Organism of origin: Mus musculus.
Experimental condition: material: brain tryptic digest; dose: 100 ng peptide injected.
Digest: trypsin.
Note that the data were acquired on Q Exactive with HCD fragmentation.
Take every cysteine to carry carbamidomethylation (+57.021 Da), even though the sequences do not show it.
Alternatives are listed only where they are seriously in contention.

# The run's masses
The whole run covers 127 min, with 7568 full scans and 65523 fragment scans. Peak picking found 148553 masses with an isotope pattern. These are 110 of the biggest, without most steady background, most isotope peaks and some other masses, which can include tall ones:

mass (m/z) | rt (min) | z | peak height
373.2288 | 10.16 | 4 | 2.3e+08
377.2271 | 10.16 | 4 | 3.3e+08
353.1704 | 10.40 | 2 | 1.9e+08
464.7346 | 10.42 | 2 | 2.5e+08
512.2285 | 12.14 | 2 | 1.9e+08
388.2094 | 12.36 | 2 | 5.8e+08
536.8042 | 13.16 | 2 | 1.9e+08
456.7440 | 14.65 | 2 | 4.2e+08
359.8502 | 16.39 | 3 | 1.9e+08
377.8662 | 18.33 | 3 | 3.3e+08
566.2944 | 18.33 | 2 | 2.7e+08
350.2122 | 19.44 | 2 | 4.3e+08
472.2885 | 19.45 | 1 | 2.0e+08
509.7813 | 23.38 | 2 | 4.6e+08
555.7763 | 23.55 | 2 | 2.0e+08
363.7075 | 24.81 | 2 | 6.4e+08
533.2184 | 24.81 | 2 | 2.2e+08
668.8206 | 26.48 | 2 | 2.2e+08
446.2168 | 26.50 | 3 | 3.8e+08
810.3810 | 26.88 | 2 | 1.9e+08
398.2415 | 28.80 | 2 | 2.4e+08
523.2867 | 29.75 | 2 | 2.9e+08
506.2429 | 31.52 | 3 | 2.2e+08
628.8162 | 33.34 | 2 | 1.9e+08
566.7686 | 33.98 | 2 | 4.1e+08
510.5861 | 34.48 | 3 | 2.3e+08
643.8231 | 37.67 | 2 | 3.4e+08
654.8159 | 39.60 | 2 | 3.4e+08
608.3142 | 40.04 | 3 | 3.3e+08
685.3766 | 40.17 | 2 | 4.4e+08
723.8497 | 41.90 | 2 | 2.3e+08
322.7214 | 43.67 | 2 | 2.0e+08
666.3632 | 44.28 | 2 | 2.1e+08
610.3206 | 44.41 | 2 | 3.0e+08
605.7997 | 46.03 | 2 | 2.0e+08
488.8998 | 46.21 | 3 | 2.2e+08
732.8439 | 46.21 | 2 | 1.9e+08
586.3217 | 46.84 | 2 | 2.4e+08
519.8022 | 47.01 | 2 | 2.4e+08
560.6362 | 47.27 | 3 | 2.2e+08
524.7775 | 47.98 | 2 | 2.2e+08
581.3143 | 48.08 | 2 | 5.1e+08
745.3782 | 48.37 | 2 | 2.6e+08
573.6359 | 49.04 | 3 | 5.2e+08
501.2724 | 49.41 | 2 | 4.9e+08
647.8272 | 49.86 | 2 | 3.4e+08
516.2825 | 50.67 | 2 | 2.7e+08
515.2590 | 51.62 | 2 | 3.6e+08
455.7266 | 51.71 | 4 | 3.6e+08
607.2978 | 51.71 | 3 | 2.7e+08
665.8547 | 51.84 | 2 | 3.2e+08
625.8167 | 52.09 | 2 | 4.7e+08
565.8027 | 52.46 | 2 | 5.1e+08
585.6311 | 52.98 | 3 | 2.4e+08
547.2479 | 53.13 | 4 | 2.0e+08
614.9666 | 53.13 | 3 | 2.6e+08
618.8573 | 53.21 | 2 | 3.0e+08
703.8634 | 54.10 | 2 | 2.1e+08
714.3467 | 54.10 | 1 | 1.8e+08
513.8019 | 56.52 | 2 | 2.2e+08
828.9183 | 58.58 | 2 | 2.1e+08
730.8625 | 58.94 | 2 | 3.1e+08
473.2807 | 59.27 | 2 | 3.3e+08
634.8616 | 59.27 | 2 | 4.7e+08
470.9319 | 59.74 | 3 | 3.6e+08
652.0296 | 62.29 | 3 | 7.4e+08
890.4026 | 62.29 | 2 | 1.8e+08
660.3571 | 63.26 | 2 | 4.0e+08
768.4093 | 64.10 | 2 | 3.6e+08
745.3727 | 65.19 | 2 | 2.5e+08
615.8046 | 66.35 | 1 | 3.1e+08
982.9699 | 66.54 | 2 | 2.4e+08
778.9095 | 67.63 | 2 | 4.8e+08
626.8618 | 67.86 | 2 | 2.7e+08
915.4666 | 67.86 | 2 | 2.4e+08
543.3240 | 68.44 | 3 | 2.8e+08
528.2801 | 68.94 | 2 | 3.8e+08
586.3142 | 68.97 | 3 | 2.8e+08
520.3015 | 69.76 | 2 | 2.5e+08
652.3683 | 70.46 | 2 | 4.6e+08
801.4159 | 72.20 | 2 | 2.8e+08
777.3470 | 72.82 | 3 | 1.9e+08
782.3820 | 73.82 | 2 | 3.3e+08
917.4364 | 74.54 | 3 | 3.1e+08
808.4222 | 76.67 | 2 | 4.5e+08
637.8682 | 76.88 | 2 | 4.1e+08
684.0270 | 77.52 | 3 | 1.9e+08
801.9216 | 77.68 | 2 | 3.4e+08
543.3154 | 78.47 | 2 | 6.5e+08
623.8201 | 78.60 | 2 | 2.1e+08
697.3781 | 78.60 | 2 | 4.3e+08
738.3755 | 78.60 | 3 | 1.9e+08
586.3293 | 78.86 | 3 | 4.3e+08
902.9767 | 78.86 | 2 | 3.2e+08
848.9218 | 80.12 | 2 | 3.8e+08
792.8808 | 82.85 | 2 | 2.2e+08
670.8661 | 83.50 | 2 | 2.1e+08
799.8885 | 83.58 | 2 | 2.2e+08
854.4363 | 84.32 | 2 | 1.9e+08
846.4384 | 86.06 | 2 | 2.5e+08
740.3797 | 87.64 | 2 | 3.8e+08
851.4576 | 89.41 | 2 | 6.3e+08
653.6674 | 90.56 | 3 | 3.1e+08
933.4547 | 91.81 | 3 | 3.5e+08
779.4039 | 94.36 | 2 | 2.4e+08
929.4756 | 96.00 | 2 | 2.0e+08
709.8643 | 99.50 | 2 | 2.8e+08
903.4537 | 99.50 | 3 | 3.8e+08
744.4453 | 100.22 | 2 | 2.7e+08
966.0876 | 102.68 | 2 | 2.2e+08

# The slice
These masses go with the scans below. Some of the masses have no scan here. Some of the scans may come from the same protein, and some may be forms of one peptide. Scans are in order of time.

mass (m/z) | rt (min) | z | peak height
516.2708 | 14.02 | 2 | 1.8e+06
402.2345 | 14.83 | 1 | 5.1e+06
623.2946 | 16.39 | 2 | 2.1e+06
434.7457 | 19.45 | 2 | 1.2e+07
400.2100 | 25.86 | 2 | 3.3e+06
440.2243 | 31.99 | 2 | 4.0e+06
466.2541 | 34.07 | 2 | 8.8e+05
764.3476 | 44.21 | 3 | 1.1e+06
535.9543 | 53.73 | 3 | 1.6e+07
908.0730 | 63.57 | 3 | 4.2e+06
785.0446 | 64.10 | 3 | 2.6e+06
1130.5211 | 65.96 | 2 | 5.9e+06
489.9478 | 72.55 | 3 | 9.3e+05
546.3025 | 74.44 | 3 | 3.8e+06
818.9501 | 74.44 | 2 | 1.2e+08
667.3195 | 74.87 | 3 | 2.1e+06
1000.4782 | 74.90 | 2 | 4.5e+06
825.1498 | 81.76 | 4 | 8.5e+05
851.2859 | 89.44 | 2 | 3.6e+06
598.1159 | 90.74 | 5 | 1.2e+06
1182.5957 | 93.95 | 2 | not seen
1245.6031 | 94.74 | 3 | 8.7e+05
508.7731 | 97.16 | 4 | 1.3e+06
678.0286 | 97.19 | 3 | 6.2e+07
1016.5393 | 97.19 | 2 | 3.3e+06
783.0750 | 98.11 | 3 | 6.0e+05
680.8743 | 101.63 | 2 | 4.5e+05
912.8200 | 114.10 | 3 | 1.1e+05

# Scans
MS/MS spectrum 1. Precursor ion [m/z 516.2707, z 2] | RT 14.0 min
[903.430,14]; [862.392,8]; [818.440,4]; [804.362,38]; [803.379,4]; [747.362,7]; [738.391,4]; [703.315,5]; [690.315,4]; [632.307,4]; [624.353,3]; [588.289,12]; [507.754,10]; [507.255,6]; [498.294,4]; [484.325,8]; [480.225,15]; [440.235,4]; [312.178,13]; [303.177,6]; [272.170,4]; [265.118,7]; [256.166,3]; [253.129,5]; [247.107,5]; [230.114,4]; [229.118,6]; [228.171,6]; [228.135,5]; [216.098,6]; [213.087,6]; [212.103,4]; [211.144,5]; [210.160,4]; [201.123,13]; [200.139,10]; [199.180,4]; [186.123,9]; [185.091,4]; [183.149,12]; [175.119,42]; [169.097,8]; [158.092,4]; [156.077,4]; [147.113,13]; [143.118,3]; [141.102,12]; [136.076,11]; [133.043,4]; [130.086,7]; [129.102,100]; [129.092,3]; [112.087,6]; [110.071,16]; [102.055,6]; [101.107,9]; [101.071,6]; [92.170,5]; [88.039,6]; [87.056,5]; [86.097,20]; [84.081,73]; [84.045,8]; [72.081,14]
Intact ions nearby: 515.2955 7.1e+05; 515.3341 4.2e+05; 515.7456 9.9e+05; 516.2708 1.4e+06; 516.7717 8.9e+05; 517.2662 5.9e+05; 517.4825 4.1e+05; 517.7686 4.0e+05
Ranked matches:
1. KVTDFEHR, probability 0.99
Fragment ions: {"72.081": "imm(V)", "84.045": "imm(E-H2O)", "84.081": "imm(K-NH3)", "88.039": "imm(D)", "101.107": "a1", "102.055": "imm(E)", "110.071": "imm(H)", "112.087": "imm(R-NH3)", "158.092": "y1-NH3", "175.119": "y1", "210.160": "b2-H2O", "211.144": "b2-NH3", "228.171": "b2", "312.178": "y2", "507.754": "prec-NH3++", "588.289": "y4", "703.315": "y5", "804.362": "y6", "903.430": "y7"}

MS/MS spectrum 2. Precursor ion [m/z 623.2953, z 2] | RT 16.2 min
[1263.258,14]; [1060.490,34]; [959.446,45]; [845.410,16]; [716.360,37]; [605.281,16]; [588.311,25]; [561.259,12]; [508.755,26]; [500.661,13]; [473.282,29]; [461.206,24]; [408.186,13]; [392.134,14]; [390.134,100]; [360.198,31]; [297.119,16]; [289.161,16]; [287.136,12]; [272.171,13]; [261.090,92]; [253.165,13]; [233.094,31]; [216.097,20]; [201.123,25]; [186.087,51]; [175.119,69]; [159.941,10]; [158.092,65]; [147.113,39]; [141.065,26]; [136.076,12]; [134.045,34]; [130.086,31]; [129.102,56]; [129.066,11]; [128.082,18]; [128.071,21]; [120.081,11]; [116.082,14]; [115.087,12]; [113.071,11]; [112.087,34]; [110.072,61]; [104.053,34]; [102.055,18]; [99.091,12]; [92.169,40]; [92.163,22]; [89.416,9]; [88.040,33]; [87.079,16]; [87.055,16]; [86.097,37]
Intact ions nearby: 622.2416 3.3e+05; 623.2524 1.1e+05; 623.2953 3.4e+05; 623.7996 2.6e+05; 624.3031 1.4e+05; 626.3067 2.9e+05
Ranked matches:
1. NATNEQDLANR, probability 0.99
Fragment ions: {"86.097": "imm(L/I)", "87.055": "a1", "88.040": "imm(D)", "102.055": "imm(E)", "112.087": "imm(R-NH3)", "158.092": "a2", "175.119": "y1", "186.087": "b2", "287.136": "b3", "289.161": "y2", "360.198": "y3", "473.282": "y4", "588.311": "y5", "716.360": "y6", "845.410": "y7", "959.446": "y8", "1060.490": "y9"}

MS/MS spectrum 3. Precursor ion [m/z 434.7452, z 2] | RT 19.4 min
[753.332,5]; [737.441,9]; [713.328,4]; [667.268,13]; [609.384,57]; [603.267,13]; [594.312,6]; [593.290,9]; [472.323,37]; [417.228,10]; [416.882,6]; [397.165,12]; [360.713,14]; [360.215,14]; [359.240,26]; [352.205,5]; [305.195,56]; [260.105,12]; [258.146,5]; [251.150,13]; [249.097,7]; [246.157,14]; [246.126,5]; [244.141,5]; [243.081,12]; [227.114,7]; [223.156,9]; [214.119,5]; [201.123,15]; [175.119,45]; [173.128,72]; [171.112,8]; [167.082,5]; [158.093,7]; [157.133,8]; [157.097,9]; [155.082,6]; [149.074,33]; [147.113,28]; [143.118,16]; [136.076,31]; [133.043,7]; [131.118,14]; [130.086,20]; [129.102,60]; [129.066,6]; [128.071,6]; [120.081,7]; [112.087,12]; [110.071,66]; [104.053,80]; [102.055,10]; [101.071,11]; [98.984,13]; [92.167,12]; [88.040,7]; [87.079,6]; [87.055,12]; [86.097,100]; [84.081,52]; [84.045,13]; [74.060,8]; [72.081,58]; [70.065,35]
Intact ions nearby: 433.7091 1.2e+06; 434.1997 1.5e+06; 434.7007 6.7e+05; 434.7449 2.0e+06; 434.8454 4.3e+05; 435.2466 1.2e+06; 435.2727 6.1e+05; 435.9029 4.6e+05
Ranked matches:
1. MQHLIAR, probability 0.99
Fragment ions: {"84.045": "imm(Q-NH3)", "86.097": "imm(L/I)", "101.071": "imm(Q)", "104.053": "imm(M)", "110.071": "imm(H)", "112.087": "imm(R-NH3)", "158.093": "y1-NH3", "175.119": "y1", "223.156": "internal-HL-CO", "243.081": "b2-NH3", "246.157": "y2", "251.150": "internal-HL", "260.105": "b2", "305.195": "y5++", "359.240": "y3", "360.713": "y6-NH3++", "397.165": "b3", "472.323": "y4", "609.384": "y5", "737.441": "y6"}

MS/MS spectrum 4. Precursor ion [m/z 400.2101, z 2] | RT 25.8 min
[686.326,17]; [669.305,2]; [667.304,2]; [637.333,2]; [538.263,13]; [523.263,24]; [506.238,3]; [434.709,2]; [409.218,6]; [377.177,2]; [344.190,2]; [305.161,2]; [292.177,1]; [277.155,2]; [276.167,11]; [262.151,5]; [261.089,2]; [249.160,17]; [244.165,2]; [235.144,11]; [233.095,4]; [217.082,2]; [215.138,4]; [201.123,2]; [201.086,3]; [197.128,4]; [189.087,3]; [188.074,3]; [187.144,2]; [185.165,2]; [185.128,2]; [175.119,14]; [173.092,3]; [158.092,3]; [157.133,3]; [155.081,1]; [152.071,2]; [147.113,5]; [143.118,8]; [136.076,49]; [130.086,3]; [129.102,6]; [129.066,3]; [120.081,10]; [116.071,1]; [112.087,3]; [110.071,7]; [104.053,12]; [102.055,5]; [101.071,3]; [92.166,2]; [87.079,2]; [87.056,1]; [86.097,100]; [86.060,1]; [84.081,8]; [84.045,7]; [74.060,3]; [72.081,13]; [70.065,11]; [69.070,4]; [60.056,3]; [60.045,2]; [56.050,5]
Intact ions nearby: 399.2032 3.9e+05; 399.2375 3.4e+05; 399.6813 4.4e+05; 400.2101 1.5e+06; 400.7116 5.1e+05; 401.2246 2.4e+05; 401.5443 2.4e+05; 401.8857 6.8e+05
Ranked matches:
1. LYGGFSR, probability 0.95
Fragment ions: {"60.045": "imm(S)", "86.097": "imm(L/I)", "112.087": "imm(R-NH3)", "120.081": "imm(F)", "136.076": "imm(Y)", "158.092": "y1-NH3", "175.119": "y1", "249.160": "a2", "262.151": "y2", "277.155": "b2", "409.218": "y3", "506.238": "y5-NH3", "523.263": "y5", "538.263": "b5", "669.305": "y6-NH3", "686.326": "y6"}

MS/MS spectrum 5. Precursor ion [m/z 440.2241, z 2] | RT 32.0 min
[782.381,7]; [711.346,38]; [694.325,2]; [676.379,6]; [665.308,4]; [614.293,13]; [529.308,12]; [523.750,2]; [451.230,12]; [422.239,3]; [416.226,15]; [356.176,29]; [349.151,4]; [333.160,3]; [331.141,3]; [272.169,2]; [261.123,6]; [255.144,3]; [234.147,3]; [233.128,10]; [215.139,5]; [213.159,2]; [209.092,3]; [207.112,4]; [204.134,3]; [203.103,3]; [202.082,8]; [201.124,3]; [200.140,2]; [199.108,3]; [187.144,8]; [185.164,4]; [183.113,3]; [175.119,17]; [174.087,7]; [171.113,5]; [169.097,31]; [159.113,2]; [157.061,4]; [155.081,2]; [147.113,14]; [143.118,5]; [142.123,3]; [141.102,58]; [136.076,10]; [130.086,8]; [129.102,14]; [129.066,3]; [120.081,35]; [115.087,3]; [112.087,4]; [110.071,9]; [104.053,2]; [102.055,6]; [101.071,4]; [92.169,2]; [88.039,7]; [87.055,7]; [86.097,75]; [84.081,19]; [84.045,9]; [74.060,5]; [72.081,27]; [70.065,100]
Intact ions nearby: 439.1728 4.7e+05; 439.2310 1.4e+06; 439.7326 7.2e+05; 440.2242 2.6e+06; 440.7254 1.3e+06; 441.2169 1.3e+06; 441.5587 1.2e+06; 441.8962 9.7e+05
Ranked matches:
1. PAPYFER, probability 0.98
Fragment ions: {"70.065": "imm(P)", "84.045": "imm(E-H2O)", "102.055": "imm(E)", "112.087": "imm(R-NH3)", "120.081": "imm(F)", "136.076": "imm(Y)", "141.102": "a2", "169.097": "b2", "175.119": "y1", "233.128": "internal-PY-CO", "261.123": "internal-PY", "356.176": "y5++", "451.230": "y3", "614.293": "y4", "694.325": "y5-NH3", "711.346": "y5", "782.381": "y6"}

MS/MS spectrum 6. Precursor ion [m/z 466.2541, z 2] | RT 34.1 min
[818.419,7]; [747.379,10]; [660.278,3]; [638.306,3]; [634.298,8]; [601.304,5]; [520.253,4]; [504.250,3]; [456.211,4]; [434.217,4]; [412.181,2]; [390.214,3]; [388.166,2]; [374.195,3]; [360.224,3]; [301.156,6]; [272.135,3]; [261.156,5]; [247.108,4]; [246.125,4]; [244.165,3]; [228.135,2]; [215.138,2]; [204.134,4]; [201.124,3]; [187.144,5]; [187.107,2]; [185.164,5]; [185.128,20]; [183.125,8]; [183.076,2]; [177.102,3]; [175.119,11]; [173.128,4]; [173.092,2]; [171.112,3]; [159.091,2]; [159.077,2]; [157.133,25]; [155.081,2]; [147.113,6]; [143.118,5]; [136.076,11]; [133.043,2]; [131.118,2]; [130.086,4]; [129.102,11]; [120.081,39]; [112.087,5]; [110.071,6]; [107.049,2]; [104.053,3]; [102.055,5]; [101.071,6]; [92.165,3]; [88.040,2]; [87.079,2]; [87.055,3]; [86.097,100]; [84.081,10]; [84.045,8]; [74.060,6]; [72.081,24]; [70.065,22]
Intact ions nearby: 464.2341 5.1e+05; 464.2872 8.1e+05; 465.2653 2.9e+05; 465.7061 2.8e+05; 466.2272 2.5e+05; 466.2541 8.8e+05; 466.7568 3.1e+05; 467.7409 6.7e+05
Ranked matches:
1. LALNCVGGK, probability 0.99
Fragment ions: {"72.081": "imm(V)", "84.081": "imm(K-NH3)", "86.097": "imm(L/I)", "87.055": "imm(N)", "129.102": "y1-H2O", "130.086": "y1-NH3", "133.043": "imm(C(cam))", "147.113": "y1", "157.133": "a2", "185.128": "b2", "187.107": "y2-NH3", "204.134": "y2", "228.135": "internal-LN", "261.156": "y3", "360.224": "y4", "374.195": "y7++", "388.166": "internal-LNC", "520.253": "y5", "634.298": "y6", "747.379": "y7", "818.419": "y8"}

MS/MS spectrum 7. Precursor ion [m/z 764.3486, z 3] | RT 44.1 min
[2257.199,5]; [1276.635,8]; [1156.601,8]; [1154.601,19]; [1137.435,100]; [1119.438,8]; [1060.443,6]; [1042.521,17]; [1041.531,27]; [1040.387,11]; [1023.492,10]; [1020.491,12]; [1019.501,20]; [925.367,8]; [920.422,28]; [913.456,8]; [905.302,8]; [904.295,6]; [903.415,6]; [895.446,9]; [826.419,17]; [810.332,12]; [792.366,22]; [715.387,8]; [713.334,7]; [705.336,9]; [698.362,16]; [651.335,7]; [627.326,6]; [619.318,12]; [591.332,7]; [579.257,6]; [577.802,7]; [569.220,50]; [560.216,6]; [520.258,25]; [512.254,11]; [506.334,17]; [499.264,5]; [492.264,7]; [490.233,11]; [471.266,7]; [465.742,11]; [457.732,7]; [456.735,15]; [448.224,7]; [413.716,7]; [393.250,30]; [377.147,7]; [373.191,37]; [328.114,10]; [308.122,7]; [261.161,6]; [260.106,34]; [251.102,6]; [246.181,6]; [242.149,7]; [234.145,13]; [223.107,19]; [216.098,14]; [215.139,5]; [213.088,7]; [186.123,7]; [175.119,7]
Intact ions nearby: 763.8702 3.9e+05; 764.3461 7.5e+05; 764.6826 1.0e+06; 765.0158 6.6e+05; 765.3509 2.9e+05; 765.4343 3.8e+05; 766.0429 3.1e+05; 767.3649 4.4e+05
Ranked matches:
1. LTFHGAAQSQLPDDCATEDSK, probability 0.99
Fragment ions: {"213.088": "internal-PD", "215.139": "b2", "216.098": "internal-QS", "234.145": "y2", "242.149": "internal-QL", "328.114": "internal-PDD", "413.716": "b8++", "448.224": "b9-H2O++", "499.264": "b4", "512.254": "b10-H2O++", "560.216": "y10-H2O++", "569.220": "y10++", "577.802": "b11++", "579.257": "y5", "627.326": "b6", "698.362": "b7", "810.332": "y7", "826.419": "b8", "895.446": "b9-H2O", "913.456": "b9", "925.367": "y8", "1023.492": "b10-H2O", "1040.387": "y9", "1041.531": "b10", "1119.438": "y10-H2O", "1137.435": "y10", "1154.601": "b11"}

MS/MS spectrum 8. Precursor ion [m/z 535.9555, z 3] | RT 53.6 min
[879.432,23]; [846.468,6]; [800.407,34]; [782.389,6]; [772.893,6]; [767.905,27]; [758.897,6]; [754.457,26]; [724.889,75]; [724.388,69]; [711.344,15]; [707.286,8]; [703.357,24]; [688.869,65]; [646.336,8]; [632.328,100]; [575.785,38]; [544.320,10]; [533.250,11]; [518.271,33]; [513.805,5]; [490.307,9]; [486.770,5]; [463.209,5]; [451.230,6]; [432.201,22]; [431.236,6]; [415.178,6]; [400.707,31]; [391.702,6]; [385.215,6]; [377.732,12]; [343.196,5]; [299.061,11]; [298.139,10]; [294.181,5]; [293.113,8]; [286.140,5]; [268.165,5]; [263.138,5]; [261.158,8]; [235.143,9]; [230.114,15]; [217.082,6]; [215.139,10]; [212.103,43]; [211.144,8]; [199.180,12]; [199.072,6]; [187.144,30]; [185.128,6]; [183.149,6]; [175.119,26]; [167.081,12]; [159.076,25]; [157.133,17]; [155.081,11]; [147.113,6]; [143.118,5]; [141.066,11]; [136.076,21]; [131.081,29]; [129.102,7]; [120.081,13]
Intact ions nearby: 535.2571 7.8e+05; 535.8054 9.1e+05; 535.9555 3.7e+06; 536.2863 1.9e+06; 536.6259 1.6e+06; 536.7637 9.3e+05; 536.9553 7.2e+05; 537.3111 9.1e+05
Relative to scan 5, the neutral mass is about 726.41 Da heavier. The peaks in common include that scan's y1, y3, y5 and y6.
Ranked matches:
1. ASALIDRPAPYFER, probability 0.99
Fragment ions: {"120.081": "imm(F)", "131.081": "a2", "136.076": "imm(Y)", "141.066": "b2-H2O", "157.133": "internal-AL-CO", "159.076": "b2", "175.119": "y1", "185.128": "internal-AL", "212.103": "b3-H2O", "230.114": "b3", "343.196": "b4", "451.230": "y3", "518.271": "y8++", "575.785": "y9++", "632.328": "y10++", "688.869": "y11++", "711.344": "y5", "724.388": "y12++", "724.889": "y12++ 13C", "758.897": "y13-H2O++", "767.905": "y13++", "782.389": "y6", "879.432": "y7"}

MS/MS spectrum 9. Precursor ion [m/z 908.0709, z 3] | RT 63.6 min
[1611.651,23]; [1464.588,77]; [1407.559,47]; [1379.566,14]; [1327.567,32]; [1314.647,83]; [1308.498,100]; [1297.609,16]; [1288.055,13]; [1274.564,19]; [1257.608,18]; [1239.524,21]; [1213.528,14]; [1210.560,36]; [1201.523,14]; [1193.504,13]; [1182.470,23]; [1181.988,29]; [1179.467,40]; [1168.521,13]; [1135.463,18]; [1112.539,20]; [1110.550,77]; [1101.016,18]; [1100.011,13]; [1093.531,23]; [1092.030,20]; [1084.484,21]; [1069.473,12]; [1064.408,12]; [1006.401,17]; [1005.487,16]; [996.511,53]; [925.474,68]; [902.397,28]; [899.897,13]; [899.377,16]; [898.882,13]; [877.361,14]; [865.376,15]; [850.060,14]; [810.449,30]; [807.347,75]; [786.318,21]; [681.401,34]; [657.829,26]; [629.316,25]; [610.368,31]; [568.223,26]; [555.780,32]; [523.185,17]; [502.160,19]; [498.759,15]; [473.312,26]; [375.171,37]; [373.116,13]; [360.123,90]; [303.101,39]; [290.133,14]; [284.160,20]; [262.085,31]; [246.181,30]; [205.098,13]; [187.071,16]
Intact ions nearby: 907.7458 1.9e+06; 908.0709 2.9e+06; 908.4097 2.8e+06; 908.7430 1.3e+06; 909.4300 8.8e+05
Ranked matches:
1. (+43.01)-MEGYQRPCDEVGFNADEAHNIVK, probability 0.85
Fragment ions: {"246.181": "y2", "373.116": "internal-PCD", "473.312": "y4", "498.759": "y9++", "502.160": "internal-PCDE", "555.780": "y10++", "610.368": "y5", "629.316": "y11++", "657.829": "y12++", "681.401": "y6", "810.449": "y7", "850.060": "y22+++", "899.377": "b15++", "902.397": "prec-NH3+++", "925.474": "y8", "996.511": "y9", "1093.531": "y10-NH3", "1100.011": "y19++", "1110.550": "y10", "1182.470": "b20++", "1257.608": "y11", "1274.564": "y22++", "1297.609": "y12-NH3", "1314.647": "y12"}

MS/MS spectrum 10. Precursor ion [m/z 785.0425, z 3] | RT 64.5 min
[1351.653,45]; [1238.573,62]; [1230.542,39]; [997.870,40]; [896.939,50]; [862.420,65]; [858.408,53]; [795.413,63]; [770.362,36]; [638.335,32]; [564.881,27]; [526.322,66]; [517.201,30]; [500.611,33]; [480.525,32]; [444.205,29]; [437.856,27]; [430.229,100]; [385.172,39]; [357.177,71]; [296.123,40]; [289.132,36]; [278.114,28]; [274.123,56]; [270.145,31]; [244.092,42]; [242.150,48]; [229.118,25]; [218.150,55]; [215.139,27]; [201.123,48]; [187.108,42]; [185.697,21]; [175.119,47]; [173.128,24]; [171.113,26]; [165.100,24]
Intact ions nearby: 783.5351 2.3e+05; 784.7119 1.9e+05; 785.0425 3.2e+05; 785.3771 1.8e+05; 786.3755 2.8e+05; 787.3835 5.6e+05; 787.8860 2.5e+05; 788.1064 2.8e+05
Ranked matches:
1. ICDQISDAVLDAHLQ(+0.98)QDPDAK, probability 0.45
2. ICDQISDAVLDAHLQQ(+0.98)DPDAK, probability 0.40
Same sequence; the site is what is uncertain.
Fragment ions, assuming the first: {"201.123": "y2-NH3", "218.150": "y2", "274.123": "b2", "357.177": "internal-DQI", "430.229": "y4", "517.201": "b4", "862.420": "y16++", "1238.573": "y11", "1351.653": "y12"}

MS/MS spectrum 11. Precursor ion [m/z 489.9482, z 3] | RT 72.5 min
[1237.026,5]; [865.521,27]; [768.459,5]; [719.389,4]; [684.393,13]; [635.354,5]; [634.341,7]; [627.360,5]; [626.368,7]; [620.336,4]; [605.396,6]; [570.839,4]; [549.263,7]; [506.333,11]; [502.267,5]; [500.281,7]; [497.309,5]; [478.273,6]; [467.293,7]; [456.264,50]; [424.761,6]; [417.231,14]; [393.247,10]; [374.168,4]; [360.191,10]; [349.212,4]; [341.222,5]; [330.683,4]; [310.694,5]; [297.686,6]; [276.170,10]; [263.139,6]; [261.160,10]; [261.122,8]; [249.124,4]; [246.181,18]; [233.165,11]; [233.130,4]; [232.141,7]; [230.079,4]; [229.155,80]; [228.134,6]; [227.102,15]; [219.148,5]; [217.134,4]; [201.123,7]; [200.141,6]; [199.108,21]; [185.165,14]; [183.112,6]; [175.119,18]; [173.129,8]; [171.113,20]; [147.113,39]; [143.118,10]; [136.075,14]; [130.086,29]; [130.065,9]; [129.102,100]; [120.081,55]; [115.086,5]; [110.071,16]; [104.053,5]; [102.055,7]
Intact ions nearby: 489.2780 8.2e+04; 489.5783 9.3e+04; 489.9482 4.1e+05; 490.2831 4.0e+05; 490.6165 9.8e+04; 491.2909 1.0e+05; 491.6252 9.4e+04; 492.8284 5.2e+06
Ranked matches:
1. TPEFKPYVIFVK, probability 0.99
Fragment ions: {"102.055": "imm(E)", "120.081": "imm(F)", "129.102": "y1-H2O", "130.086": "y1-NH3", "136.075": "imm(Y)", "147.113": "y1", "171.113": "a2", "199.108": "b2", "227.102": "internal-PE", "229.155": "y2-NH3", "233.165": "internal-IF-CO", "246.181": "y2", "261.122": "internal-PY", "261.160": "internal-IF", "263.139": "internal-YV", "276.170": "internal-FK", "360.191": "internal-PYV", "374.168": "internal-PEF", "393.247": "y3", "456.264": "y11+++", "497.309": "y8++", "502.267": "internal-PEFK", "506.333": "y4", "570.839": "y9++", "605.396": "y5", "626.368": "y10-H2O++", "635.354": "y10++", "768.459": "y6", "865.521": "y7"}

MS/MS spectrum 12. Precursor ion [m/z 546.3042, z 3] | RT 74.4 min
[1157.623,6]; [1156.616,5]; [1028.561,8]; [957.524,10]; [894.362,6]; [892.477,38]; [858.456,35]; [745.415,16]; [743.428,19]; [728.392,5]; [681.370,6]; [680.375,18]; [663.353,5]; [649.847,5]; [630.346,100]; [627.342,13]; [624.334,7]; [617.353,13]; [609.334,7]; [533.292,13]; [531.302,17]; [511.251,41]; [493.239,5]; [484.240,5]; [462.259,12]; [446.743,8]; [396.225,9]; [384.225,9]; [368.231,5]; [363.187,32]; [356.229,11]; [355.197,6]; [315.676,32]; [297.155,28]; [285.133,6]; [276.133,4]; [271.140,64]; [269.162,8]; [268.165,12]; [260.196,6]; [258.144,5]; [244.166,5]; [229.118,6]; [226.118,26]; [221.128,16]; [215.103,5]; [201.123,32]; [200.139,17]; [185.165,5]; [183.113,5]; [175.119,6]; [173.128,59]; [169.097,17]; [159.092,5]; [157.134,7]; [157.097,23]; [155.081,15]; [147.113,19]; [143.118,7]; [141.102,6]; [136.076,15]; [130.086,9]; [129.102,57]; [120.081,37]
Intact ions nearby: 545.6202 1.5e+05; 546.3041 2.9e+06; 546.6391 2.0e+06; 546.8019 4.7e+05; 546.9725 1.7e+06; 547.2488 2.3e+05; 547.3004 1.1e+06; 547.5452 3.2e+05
Ranked matches:
1. GVNLPGAAVDLPAVSEK, probability 0.99
Fragment ions: {"129.102": "a2", "130.086": "y1-NH3", "141.102": "internal-PA-CO", "147.113": "y1", "155.081": "internal-PG", "157.097": "b2", "169.097": "internal-PA", "201.123": "internal-DL-CO", "215.103": "internal-VD", "226.118": "internal-PGA", "229.118": "internal-DL", "258.144": "y2-H2O", "268.165": "internal-LPG", "271.140": "b3", "297.155": "internal-PGAA", "315.676": "y6++", "355.197": "internal-PAVS", "356.229": "a4", "363.187": "y3", "384.225": "b4", "396.225": "internal-PGAAV", "462.259": "y4", "484.240": "internal-PAVSE", "511.251": "internal-PGAAVD", "533.292": "y5", "609.334": "b7", "627.342": "y13++", "630.346": "y6", "680.375": "b8", "743.428": "y7", "858.456": "y8", "957.524": "y9", "1028.561": "y10", "1156.616": "y12", "1157.623": "b13-H2O"}

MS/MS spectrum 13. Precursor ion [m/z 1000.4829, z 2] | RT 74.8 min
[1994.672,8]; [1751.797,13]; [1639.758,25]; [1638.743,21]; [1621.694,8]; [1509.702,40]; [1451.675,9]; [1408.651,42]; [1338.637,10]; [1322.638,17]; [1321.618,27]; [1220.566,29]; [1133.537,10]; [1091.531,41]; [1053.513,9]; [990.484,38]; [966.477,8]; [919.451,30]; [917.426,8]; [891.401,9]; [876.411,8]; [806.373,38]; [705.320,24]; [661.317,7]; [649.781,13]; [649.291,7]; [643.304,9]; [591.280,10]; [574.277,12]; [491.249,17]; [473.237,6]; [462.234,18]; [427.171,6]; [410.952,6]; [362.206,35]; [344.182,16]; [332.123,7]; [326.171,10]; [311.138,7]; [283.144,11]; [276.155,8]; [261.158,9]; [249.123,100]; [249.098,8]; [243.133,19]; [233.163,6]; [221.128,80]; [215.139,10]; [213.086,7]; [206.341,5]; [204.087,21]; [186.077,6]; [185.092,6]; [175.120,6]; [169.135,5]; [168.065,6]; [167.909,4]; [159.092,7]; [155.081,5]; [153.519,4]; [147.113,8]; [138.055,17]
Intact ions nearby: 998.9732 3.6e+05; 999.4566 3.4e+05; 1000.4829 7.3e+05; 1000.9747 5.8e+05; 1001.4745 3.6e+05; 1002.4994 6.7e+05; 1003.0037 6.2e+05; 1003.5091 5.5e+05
Ranked matches:
1. TFLETSTETALTNEWEK, probability 0.99
Fragment ions: {"147.113": "y1", "159.092": "imm(W)", "215.139": "internal-LT", "221.128": "a2", "233.163": "internal-FL-CO", "243.133": "internal-LE", "249.123": "b2", "261.158": "internal-FL", "276.155": "y2", "326.171": "internal-LET-H2O", "344.182": "internal-LET", "362.206": "b3", "462.234": "y3", "473.237": "b4-H2O", "491.249": "b4", "591.280": "y4", "661.317": "y11++", "705.320": "y5", "806.373": "y6", "876.411": "y15++", "891.401": "b8-H2O", "919.451": "y7", "990.484": "y8", "1091.531": "y9", "1220.566": "y10", "1321.618": "y11", "1408.651": "y12", "1509.702": "y13", "1638.743": "y14", "1639.758": "y14 13C"}

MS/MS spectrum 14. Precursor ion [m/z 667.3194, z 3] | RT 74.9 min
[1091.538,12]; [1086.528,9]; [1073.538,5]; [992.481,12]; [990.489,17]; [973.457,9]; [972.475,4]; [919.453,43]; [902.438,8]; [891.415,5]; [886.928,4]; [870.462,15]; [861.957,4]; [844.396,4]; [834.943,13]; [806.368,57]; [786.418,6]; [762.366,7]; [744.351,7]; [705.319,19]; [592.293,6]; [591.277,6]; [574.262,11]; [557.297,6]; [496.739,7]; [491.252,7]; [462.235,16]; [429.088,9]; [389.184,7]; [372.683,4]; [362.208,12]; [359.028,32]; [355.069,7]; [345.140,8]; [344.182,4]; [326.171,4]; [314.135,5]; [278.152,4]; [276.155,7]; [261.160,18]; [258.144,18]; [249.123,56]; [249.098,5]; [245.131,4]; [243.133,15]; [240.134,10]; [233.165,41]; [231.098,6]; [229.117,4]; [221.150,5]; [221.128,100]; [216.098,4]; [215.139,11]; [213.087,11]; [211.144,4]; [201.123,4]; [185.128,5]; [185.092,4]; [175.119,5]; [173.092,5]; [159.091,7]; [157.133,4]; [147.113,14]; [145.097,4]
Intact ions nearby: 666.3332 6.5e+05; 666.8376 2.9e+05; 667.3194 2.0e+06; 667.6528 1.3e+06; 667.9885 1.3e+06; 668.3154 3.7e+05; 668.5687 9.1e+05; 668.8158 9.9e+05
The same neutral mass as scan 13, at another charge and at about the same time. Shared peaks include scan 13's y2, y3, y4, y5, y6, y7, y8 and y9.
Ranked matches:
1. TFLETSTETALTNEWEK, probability 0.99
Fragment ions: {"145.097": "internal-TA-CO", "147.113": "y1", "157.133": "internal-AL-CO", "159.091": "imm(W)", "173.092": "internal-TA", "185.128": "internal-AL", "213.087": "internal-ET-H2O", "215.139": "internal-LT", "216.098": "internal-TN", "221.128": "a2", "231.098": "internal-ET", "233.165": "internal-FL-CO", "243.133": "internal-LE", "249.123": "b2", "258.144": "y2-H2O", "261.160": "internal-FL", "276.155": "y2", "326.171": "internal-LET-H2O", "344.182": "internal-LET", "345.140": "internal-TNE", "362.208": "b3", "462.235": "y3", "491.252": "b4", "591.277": "y4", "592.293": "b5", "705.319": "y5", "762.366": "b7-H2O", "806.368": "y6", "891.415": "b8-H2O", "919.453": "y7", "972.475": "y8-H2O", "973.457": "y8-NH3", "990.489": "y8", "1091.538": "y9"}

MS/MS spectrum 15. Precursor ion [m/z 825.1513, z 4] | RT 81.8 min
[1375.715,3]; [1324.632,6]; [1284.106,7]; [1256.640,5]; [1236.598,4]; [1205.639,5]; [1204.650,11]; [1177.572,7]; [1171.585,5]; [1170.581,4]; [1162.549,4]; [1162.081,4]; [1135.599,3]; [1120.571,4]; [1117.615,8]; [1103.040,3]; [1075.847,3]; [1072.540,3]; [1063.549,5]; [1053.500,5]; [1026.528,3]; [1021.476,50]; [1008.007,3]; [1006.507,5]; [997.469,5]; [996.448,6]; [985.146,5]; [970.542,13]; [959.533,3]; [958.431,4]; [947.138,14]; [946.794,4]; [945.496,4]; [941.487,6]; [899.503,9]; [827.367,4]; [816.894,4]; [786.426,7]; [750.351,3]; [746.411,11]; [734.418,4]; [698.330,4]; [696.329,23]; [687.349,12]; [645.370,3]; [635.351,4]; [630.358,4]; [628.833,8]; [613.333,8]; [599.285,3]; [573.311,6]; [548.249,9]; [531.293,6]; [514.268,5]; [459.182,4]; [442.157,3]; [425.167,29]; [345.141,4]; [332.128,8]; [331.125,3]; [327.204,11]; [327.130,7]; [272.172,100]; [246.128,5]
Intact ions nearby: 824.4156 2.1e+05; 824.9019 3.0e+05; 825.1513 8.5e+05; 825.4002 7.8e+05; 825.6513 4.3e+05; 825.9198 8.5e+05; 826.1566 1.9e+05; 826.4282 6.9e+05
Ranked matches:
1. AGSENPSISLHVIGLN(+0.98)GPTHDLEMMPPDDPR, probability 0.45
2. AGSENPSISLHVIGLNGPTHDLEMMPPDDPR as its M+1 isotope, probability 0.20
Either deamidation, or the instrument picked a heavier isotope.
Fragment ions, assuming the first: {"272.172": "y2", "327.130": "b4-H2O", "331.125": "internal-SEN", "345.141": "b4", "425.167": "internal-PPDD", "442.157": "b5-NH3", "459.182": "b5", "599.285": "y5", "635.351": "internal-PSISLH", "696.329": "y6", "827.367": "y7", "947.138": "y26+++", "958.431": "y8", "985.146": "y27+++", "1053.500": "y19++", "1103.040": "y20++", "1162.081": "b23-NH3++", "1162.549": "y21-H2O++", "1170.581": "b23++"}

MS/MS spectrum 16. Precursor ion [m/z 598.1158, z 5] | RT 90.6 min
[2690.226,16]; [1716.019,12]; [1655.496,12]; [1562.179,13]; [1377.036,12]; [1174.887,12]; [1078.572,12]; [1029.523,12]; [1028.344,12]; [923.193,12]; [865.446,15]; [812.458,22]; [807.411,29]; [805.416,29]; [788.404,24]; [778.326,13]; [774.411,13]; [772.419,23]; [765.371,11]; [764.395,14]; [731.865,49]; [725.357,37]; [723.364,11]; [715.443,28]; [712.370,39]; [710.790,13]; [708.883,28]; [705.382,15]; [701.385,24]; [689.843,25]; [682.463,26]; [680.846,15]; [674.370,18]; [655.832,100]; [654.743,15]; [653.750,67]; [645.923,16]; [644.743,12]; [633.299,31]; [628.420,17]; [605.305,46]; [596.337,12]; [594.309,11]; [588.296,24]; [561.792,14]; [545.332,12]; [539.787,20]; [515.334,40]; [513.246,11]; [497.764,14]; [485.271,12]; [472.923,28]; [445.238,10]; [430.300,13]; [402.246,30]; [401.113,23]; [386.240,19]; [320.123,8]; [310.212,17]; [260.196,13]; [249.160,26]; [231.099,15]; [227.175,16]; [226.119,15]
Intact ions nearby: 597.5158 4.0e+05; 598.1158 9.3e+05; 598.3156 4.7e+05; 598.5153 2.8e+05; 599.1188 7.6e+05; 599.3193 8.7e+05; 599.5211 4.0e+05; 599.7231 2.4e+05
Ranked matches:
1. PVLSEDSGLHETLALLTSQLRPDSNHR as its M+1 isotope, probability 0.90
Fragment ions: {"310.212": "b3", "497.764": "y8++", "513.246": "y4", "561.792": "y9++", "594.309": "prec-H2O^5", "605.305": "y10++", "633.299": "b12++", "655.832": "y11++", "680.846": "b13-H2O++", "689.843": "b13++", "712.370": "y12++", "725.357": "b14++"}

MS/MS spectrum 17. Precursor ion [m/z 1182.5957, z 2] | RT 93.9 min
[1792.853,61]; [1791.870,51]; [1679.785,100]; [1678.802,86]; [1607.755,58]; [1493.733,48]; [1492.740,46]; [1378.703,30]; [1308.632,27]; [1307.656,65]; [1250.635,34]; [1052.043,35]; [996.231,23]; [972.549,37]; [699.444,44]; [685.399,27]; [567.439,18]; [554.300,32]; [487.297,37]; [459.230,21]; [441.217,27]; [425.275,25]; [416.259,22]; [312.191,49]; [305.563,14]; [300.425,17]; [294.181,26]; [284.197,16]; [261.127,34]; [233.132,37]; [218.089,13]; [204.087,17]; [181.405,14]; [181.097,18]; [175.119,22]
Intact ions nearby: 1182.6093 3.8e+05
Ranked matches:
1. M(+15.99)LPTIIADNAGYDSADLVAQLR as its M+1 isotope, probability 0.90
Fragment ions: {"175.119": "y1", "233.132": "a2", "261.127": "b2", "284.197": "internal-LVA", "294.181": "b3-CH4SO", "312.191": "internal-LPT", "416.259": "y3", "425.275": "internal-LPTI", "441.217": "b4-H2O", "459.230": "b4", "487.297": "y4", "554.300": "b5-H2O", "685.399": "b6", "699.444": "y6", "972.549": "y9", "1052.043": "y20++", "1250.635": "y11", "1307.656": "y12", "1378.703": "y13", "1492.740": "y14", "1493.733": "y14 13C", "1607.755": "y15", "1678.802": "y16", "1791.870": "y17"}

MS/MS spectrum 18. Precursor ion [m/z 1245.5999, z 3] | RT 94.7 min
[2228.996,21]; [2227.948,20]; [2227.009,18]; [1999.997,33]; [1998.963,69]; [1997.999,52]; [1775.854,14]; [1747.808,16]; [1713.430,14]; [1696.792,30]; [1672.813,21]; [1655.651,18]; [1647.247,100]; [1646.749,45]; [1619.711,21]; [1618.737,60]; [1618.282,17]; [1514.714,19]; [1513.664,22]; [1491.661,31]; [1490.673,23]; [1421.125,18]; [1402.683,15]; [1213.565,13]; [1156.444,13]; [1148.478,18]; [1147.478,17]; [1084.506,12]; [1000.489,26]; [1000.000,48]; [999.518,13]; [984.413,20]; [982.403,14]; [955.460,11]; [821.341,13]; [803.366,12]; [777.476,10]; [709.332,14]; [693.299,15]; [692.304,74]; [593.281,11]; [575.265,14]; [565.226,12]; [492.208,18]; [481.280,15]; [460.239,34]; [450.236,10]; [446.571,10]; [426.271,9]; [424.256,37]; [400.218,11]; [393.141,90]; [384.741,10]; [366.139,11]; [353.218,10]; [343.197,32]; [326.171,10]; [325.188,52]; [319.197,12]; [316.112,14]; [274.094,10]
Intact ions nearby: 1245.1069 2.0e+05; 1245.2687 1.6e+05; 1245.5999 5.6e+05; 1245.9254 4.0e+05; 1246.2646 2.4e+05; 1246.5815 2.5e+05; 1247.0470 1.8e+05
Ranked matches:
1. AVATVGPISVAMDASHPSLQ(+0.98)FYSSGIYYEPNCSSK, probability 0.40
2. AVATVGPISVAMDASHPSLQFYSSGIYYEPNCSSK as its M+1 isotope, probability 0.10
Either deamidation, or the instrument picked a heavier isotope.
Fragment ions, assuming the first: {"325.188": "b4-H2O", "343.197": "b4", "424.256": "b5-H2O", "481.280": "b6-H2O", "692.304": "y6", "821.341": "y7", "984.413": "y8", "1147.478": "y9", "1148.478": "y9 13C", "1491.661": "y13", "1513.664": "y27++", "1618.737": "y29++", "1647.247": "y30++", "1696.792": "y31++"}

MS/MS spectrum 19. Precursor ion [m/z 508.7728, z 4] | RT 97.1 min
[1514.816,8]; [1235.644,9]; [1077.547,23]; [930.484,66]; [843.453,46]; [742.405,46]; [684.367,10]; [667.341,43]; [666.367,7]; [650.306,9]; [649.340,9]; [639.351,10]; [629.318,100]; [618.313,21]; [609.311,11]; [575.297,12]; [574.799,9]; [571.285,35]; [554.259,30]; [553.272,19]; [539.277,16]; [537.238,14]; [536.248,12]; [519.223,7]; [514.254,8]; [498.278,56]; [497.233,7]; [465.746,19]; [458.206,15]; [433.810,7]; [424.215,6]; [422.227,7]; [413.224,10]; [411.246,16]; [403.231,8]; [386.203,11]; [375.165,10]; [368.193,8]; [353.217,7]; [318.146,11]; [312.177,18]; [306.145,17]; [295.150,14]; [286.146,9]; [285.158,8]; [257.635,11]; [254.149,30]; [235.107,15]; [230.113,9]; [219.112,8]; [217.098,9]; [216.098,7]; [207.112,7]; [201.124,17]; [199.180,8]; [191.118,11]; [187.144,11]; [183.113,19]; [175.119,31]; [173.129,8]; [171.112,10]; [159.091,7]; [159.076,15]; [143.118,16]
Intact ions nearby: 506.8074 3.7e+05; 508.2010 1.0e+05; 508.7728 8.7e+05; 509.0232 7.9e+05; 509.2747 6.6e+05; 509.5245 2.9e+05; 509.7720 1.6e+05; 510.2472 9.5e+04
Ranked matches:
1. LGNTQGIISAFSTIMSVHR, probability 0.99
Fragment ions: {"143.118": "a2", "159.076": "internal-SA", "171.112": "b2", "173.129": "internal-IS-CO", "175.119": "y1", "183.113": "internal-IS-H2O", "191.118": "internal-AF-CO", "201.124": "internal-IS", "207.112": "internal-FS-CO", "216.098": "internal-NT", "217.098": "internal-FS-H2O", "219.112": "internal-AF", "230.113": "internal-TQ", "235.107": "internal-FS", "285.158": "b3", "295.150": "y2-NH3", "306.145": "internal-SAF", "312.177": "y2", "318.146": "internal-MSV", "368.193": "b4-H2O", "386.203": "b4", "411.246": "y3", "413.224": "y7-H2O++", "422.227": "y7++", "465.746": "y8++", "497.233": "b5-NH3", "498.278": "y4", "514.254": "b5", "539.277": "y9++", "553.272": "b6-H2O", "554.259": "b6-NH3", "571.285": "b6", "574.799": "y10++", "575.297": "y10++ 13C", "609.311": "y11-H2O++", "618.313": "y11++", "629.318": "y5", "666.367": "b7-H2O", "667.341": "b7-NH3", "684.367": "b7", "742.405": "y6", "843.453": "y7", "930.484": "y8", "1077.547": "y9"}

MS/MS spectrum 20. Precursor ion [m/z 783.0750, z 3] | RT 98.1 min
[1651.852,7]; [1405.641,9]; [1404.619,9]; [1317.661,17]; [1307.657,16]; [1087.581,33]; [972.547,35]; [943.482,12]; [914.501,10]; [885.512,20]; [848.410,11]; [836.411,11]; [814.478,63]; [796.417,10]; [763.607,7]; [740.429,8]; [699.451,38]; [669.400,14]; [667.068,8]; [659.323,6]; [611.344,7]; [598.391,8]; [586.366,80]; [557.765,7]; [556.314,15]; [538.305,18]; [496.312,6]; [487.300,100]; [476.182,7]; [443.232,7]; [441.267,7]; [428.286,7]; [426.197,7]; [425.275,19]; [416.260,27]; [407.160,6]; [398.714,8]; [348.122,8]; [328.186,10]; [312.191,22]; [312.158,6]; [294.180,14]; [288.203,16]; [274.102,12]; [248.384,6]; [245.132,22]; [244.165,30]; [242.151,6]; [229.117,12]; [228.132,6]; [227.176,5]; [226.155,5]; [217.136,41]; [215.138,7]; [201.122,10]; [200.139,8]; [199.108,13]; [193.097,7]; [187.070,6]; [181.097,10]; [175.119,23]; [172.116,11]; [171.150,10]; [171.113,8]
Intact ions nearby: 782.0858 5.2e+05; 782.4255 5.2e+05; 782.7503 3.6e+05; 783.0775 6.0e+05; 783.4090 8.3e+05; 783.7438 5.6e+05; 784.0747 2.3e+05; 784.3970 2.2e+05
Ranked matches:
1. MLPTIIADNAGYDSADLVAQLR, probability 0.99
Fragment ions: {"171.113": "internal-VA", "175.119": "y1", "181.097": "internal-PT-H2O", "187.070": "internal-AD", "199.108": "internal-PT", "201.122": "internal-DL-CO", "215.138": "internal-TI", "217.136": "a2", "227.176": "internal-II", "229.117": "internal-DL", "242.151": "internal-QL", "245.132": "b2", "274.102": "internal-DSA", "288.203": "y2", "294.180": "internal-LPT-H2O", "312.191": "internal-LPT", "328.186": "internal-DLV", "416.260": "y3", "425.275": "internal-LPTI", "443.232": "b4", "487.300": "y4", "496.312": "internal-PTIIA", "538.305": "b5-H2O", "556.314": "b5", "586.366": "y5", "611.344": "internal-PTIIAD", "669.400": "b6", "699.451": "y6", "814.478": "y7", "885.512": "y8", "972.547": "y9", "1087.581": "y10", "1307.657": "y12"}

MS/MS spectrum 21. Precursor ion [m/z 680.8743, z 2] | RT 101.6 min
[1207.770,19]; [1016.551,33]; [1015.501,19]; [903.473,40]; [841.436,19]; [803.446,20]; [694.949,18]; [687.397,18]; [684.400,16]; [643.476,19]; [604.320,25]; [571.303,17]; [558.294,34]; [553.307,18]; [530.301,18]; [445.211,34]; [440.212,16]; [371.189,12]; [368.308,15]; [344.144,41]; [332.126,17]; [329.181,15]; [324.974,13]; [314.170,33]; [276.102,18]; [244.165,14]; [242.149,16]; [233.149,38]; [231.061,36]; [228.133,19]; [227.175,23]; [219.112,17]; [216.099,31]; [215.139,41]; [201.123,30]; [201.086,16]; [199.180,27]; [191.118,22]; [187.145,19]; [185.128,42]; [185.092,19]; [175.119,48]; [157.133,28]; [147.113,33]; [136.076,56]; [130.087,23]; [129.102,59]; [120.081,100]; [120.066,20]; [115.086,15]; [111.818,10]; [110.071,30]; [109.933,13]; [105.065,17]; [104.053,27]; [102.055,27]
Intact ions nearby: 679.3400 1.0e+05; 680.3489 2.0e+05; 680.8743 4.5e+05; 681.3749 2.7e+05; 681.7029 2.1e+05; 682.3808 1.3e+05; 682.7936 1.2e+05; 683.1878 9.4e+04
Ranked matches:
1. LAEMLPSVSSILT, probability 0.99
Fragment ions: {"102.055": "y1-H2O", "104.053": "imm(M)", "120.066": "y1", "157.133": "a2", "185.128": "b2", "215.139": "y2-H2O", "233.149": "y2", "314.170": "b3", "332.126": "internal-AEM", "371.189": "internal-PSVS", "445.211": "b4", "530.301": "a5", "558.294": "b5", "803.446": "y8", "1015.501": "b10"}

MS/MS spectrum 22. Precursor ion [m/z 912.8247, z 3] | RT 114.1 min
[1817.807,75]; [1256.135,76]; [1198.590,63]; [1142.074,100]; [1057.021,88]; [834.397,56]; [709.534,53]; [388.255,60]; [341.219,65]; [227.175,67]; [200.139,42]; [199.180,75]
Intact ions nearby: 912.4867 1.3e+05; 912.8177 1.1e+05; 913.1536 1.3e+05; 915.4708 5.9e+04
Ranked matches:
1. LLNLGLITESQ(+0.98)AHTLEDEVAEALQK, probability 0.35
2. LLNLGLITESQAHTLEDEVAEALQK as its M+1 isotope, probability 0.10
Either deamidation, or the instrument picked a heavier isotope.
Fragment ions, assuming the first: {"199.180": "a2", "227.175": "b2", "341.219": "b3", "388.255": "y3", "1057.021": "y19++", "1142.074": "y21++"}

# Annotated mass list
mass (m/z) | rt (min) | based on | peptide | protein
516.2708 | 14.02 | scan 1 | KVTDFEHR | Pfkp
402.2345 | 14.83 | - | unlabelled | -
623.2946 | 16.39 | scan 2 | NATNEQDLANR | Ctnna2
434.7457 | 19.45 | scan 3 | MQHLIAR | Pkm
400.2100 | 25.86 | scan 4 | LYGGFSR | Dnajc13
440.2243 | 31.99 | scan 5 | PAPYFER | Epb41l3
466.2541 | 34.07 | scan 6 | LALNCVGGK | Mecr
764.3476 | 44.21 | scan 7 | LTFHGAAQSQLPDDCATEDSK | Btbd8
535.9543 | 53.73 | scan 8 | ASALIDRPAPYFER | Epb41l3
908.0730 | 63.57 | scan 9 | (+43.01)-MEGYQRPCDEVGFNADEAHNIVK | Dynlt3
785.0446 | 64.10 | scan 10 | ICDQISDAVLDAHLQ(+0.98)QDPDAK (site uncertain) | Mat2a
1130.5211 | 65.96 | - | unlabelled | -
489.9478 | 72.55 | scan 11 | TPEFKPYVIFVK | Mpp3
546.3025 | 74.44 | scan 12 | GVNLPGAAVDLPAVSEK | Pkm
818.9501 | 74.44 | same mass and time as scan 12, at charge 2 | GVNLPGAAVDLPAVSEK | Pkm
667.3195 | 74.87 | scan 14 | TFLETSTETALTNEWEK | Epb41l3
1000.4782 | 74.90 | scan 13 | TFLETSTETALTNEWEK | Epb41l3
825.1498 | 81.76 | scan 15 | AGSENPSISLHVIGLN(+0.98)GPTHDLEMMPPDDPR (only a guess) | Dpp6, if the peptide is right
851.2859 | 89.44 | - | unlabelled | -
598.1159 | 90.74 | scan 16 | PVLSEDSGLHETLALLTSQLRPDSNHR as its M+1 isotope | Mpp3
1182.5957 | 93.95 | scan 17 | M(+15.99)LPTIIADNAGYDSADLVAQLR as its M+1 isotope | Cct2
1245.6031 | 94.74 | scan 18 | AVATVGPISVAMDASHPSLQ(+0.98)FYSSGIYYEPNCSSK (only a guess) | Ctsl, if the peptide is right
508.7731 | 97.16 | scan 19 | LGNTQGIISAFSTIMSVHR | Atp5po
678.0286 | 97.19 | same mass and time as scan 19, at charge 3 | LGNTQGIISAFSTIMSVHR | Atp5po
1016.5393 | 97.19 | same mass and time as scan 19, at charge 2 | LGNTQGIISAFSTIMSVHR | Atp5po
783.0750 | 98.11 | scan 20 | MLPTIIADNAGYDSADLVAQLR | Cct2
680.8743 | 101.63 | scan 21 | LAEMLPSVSSILT | Rabggta
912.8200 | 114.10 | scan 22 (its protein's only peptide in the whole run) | LLNLGLITESQ(+0.98)AHTLEDEVAEALQK (only a guess) | Scg3, if the peptide is right (rests on one peptide)

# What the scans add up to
- Scans 3 and 12: 2 peptides of Pyruvate kinase PKM (Pkm, P52480). These scans cover residues 208-224 and 377-383 of its 531 residues.
- Scans 5, 8, 13 and 14: 3 peptides of Band 4.1-like protein 3 (Epb41l3, Q9WV92). These scans cover residues 427-440 and 580-596 of its 929 residues.
- Scans 11 and 16: 2 peptides of MAGUK p55 subfamily member 3 (Mpp3, O88910). These scans cover residues 2-28 and 493-504 of its 568 residues.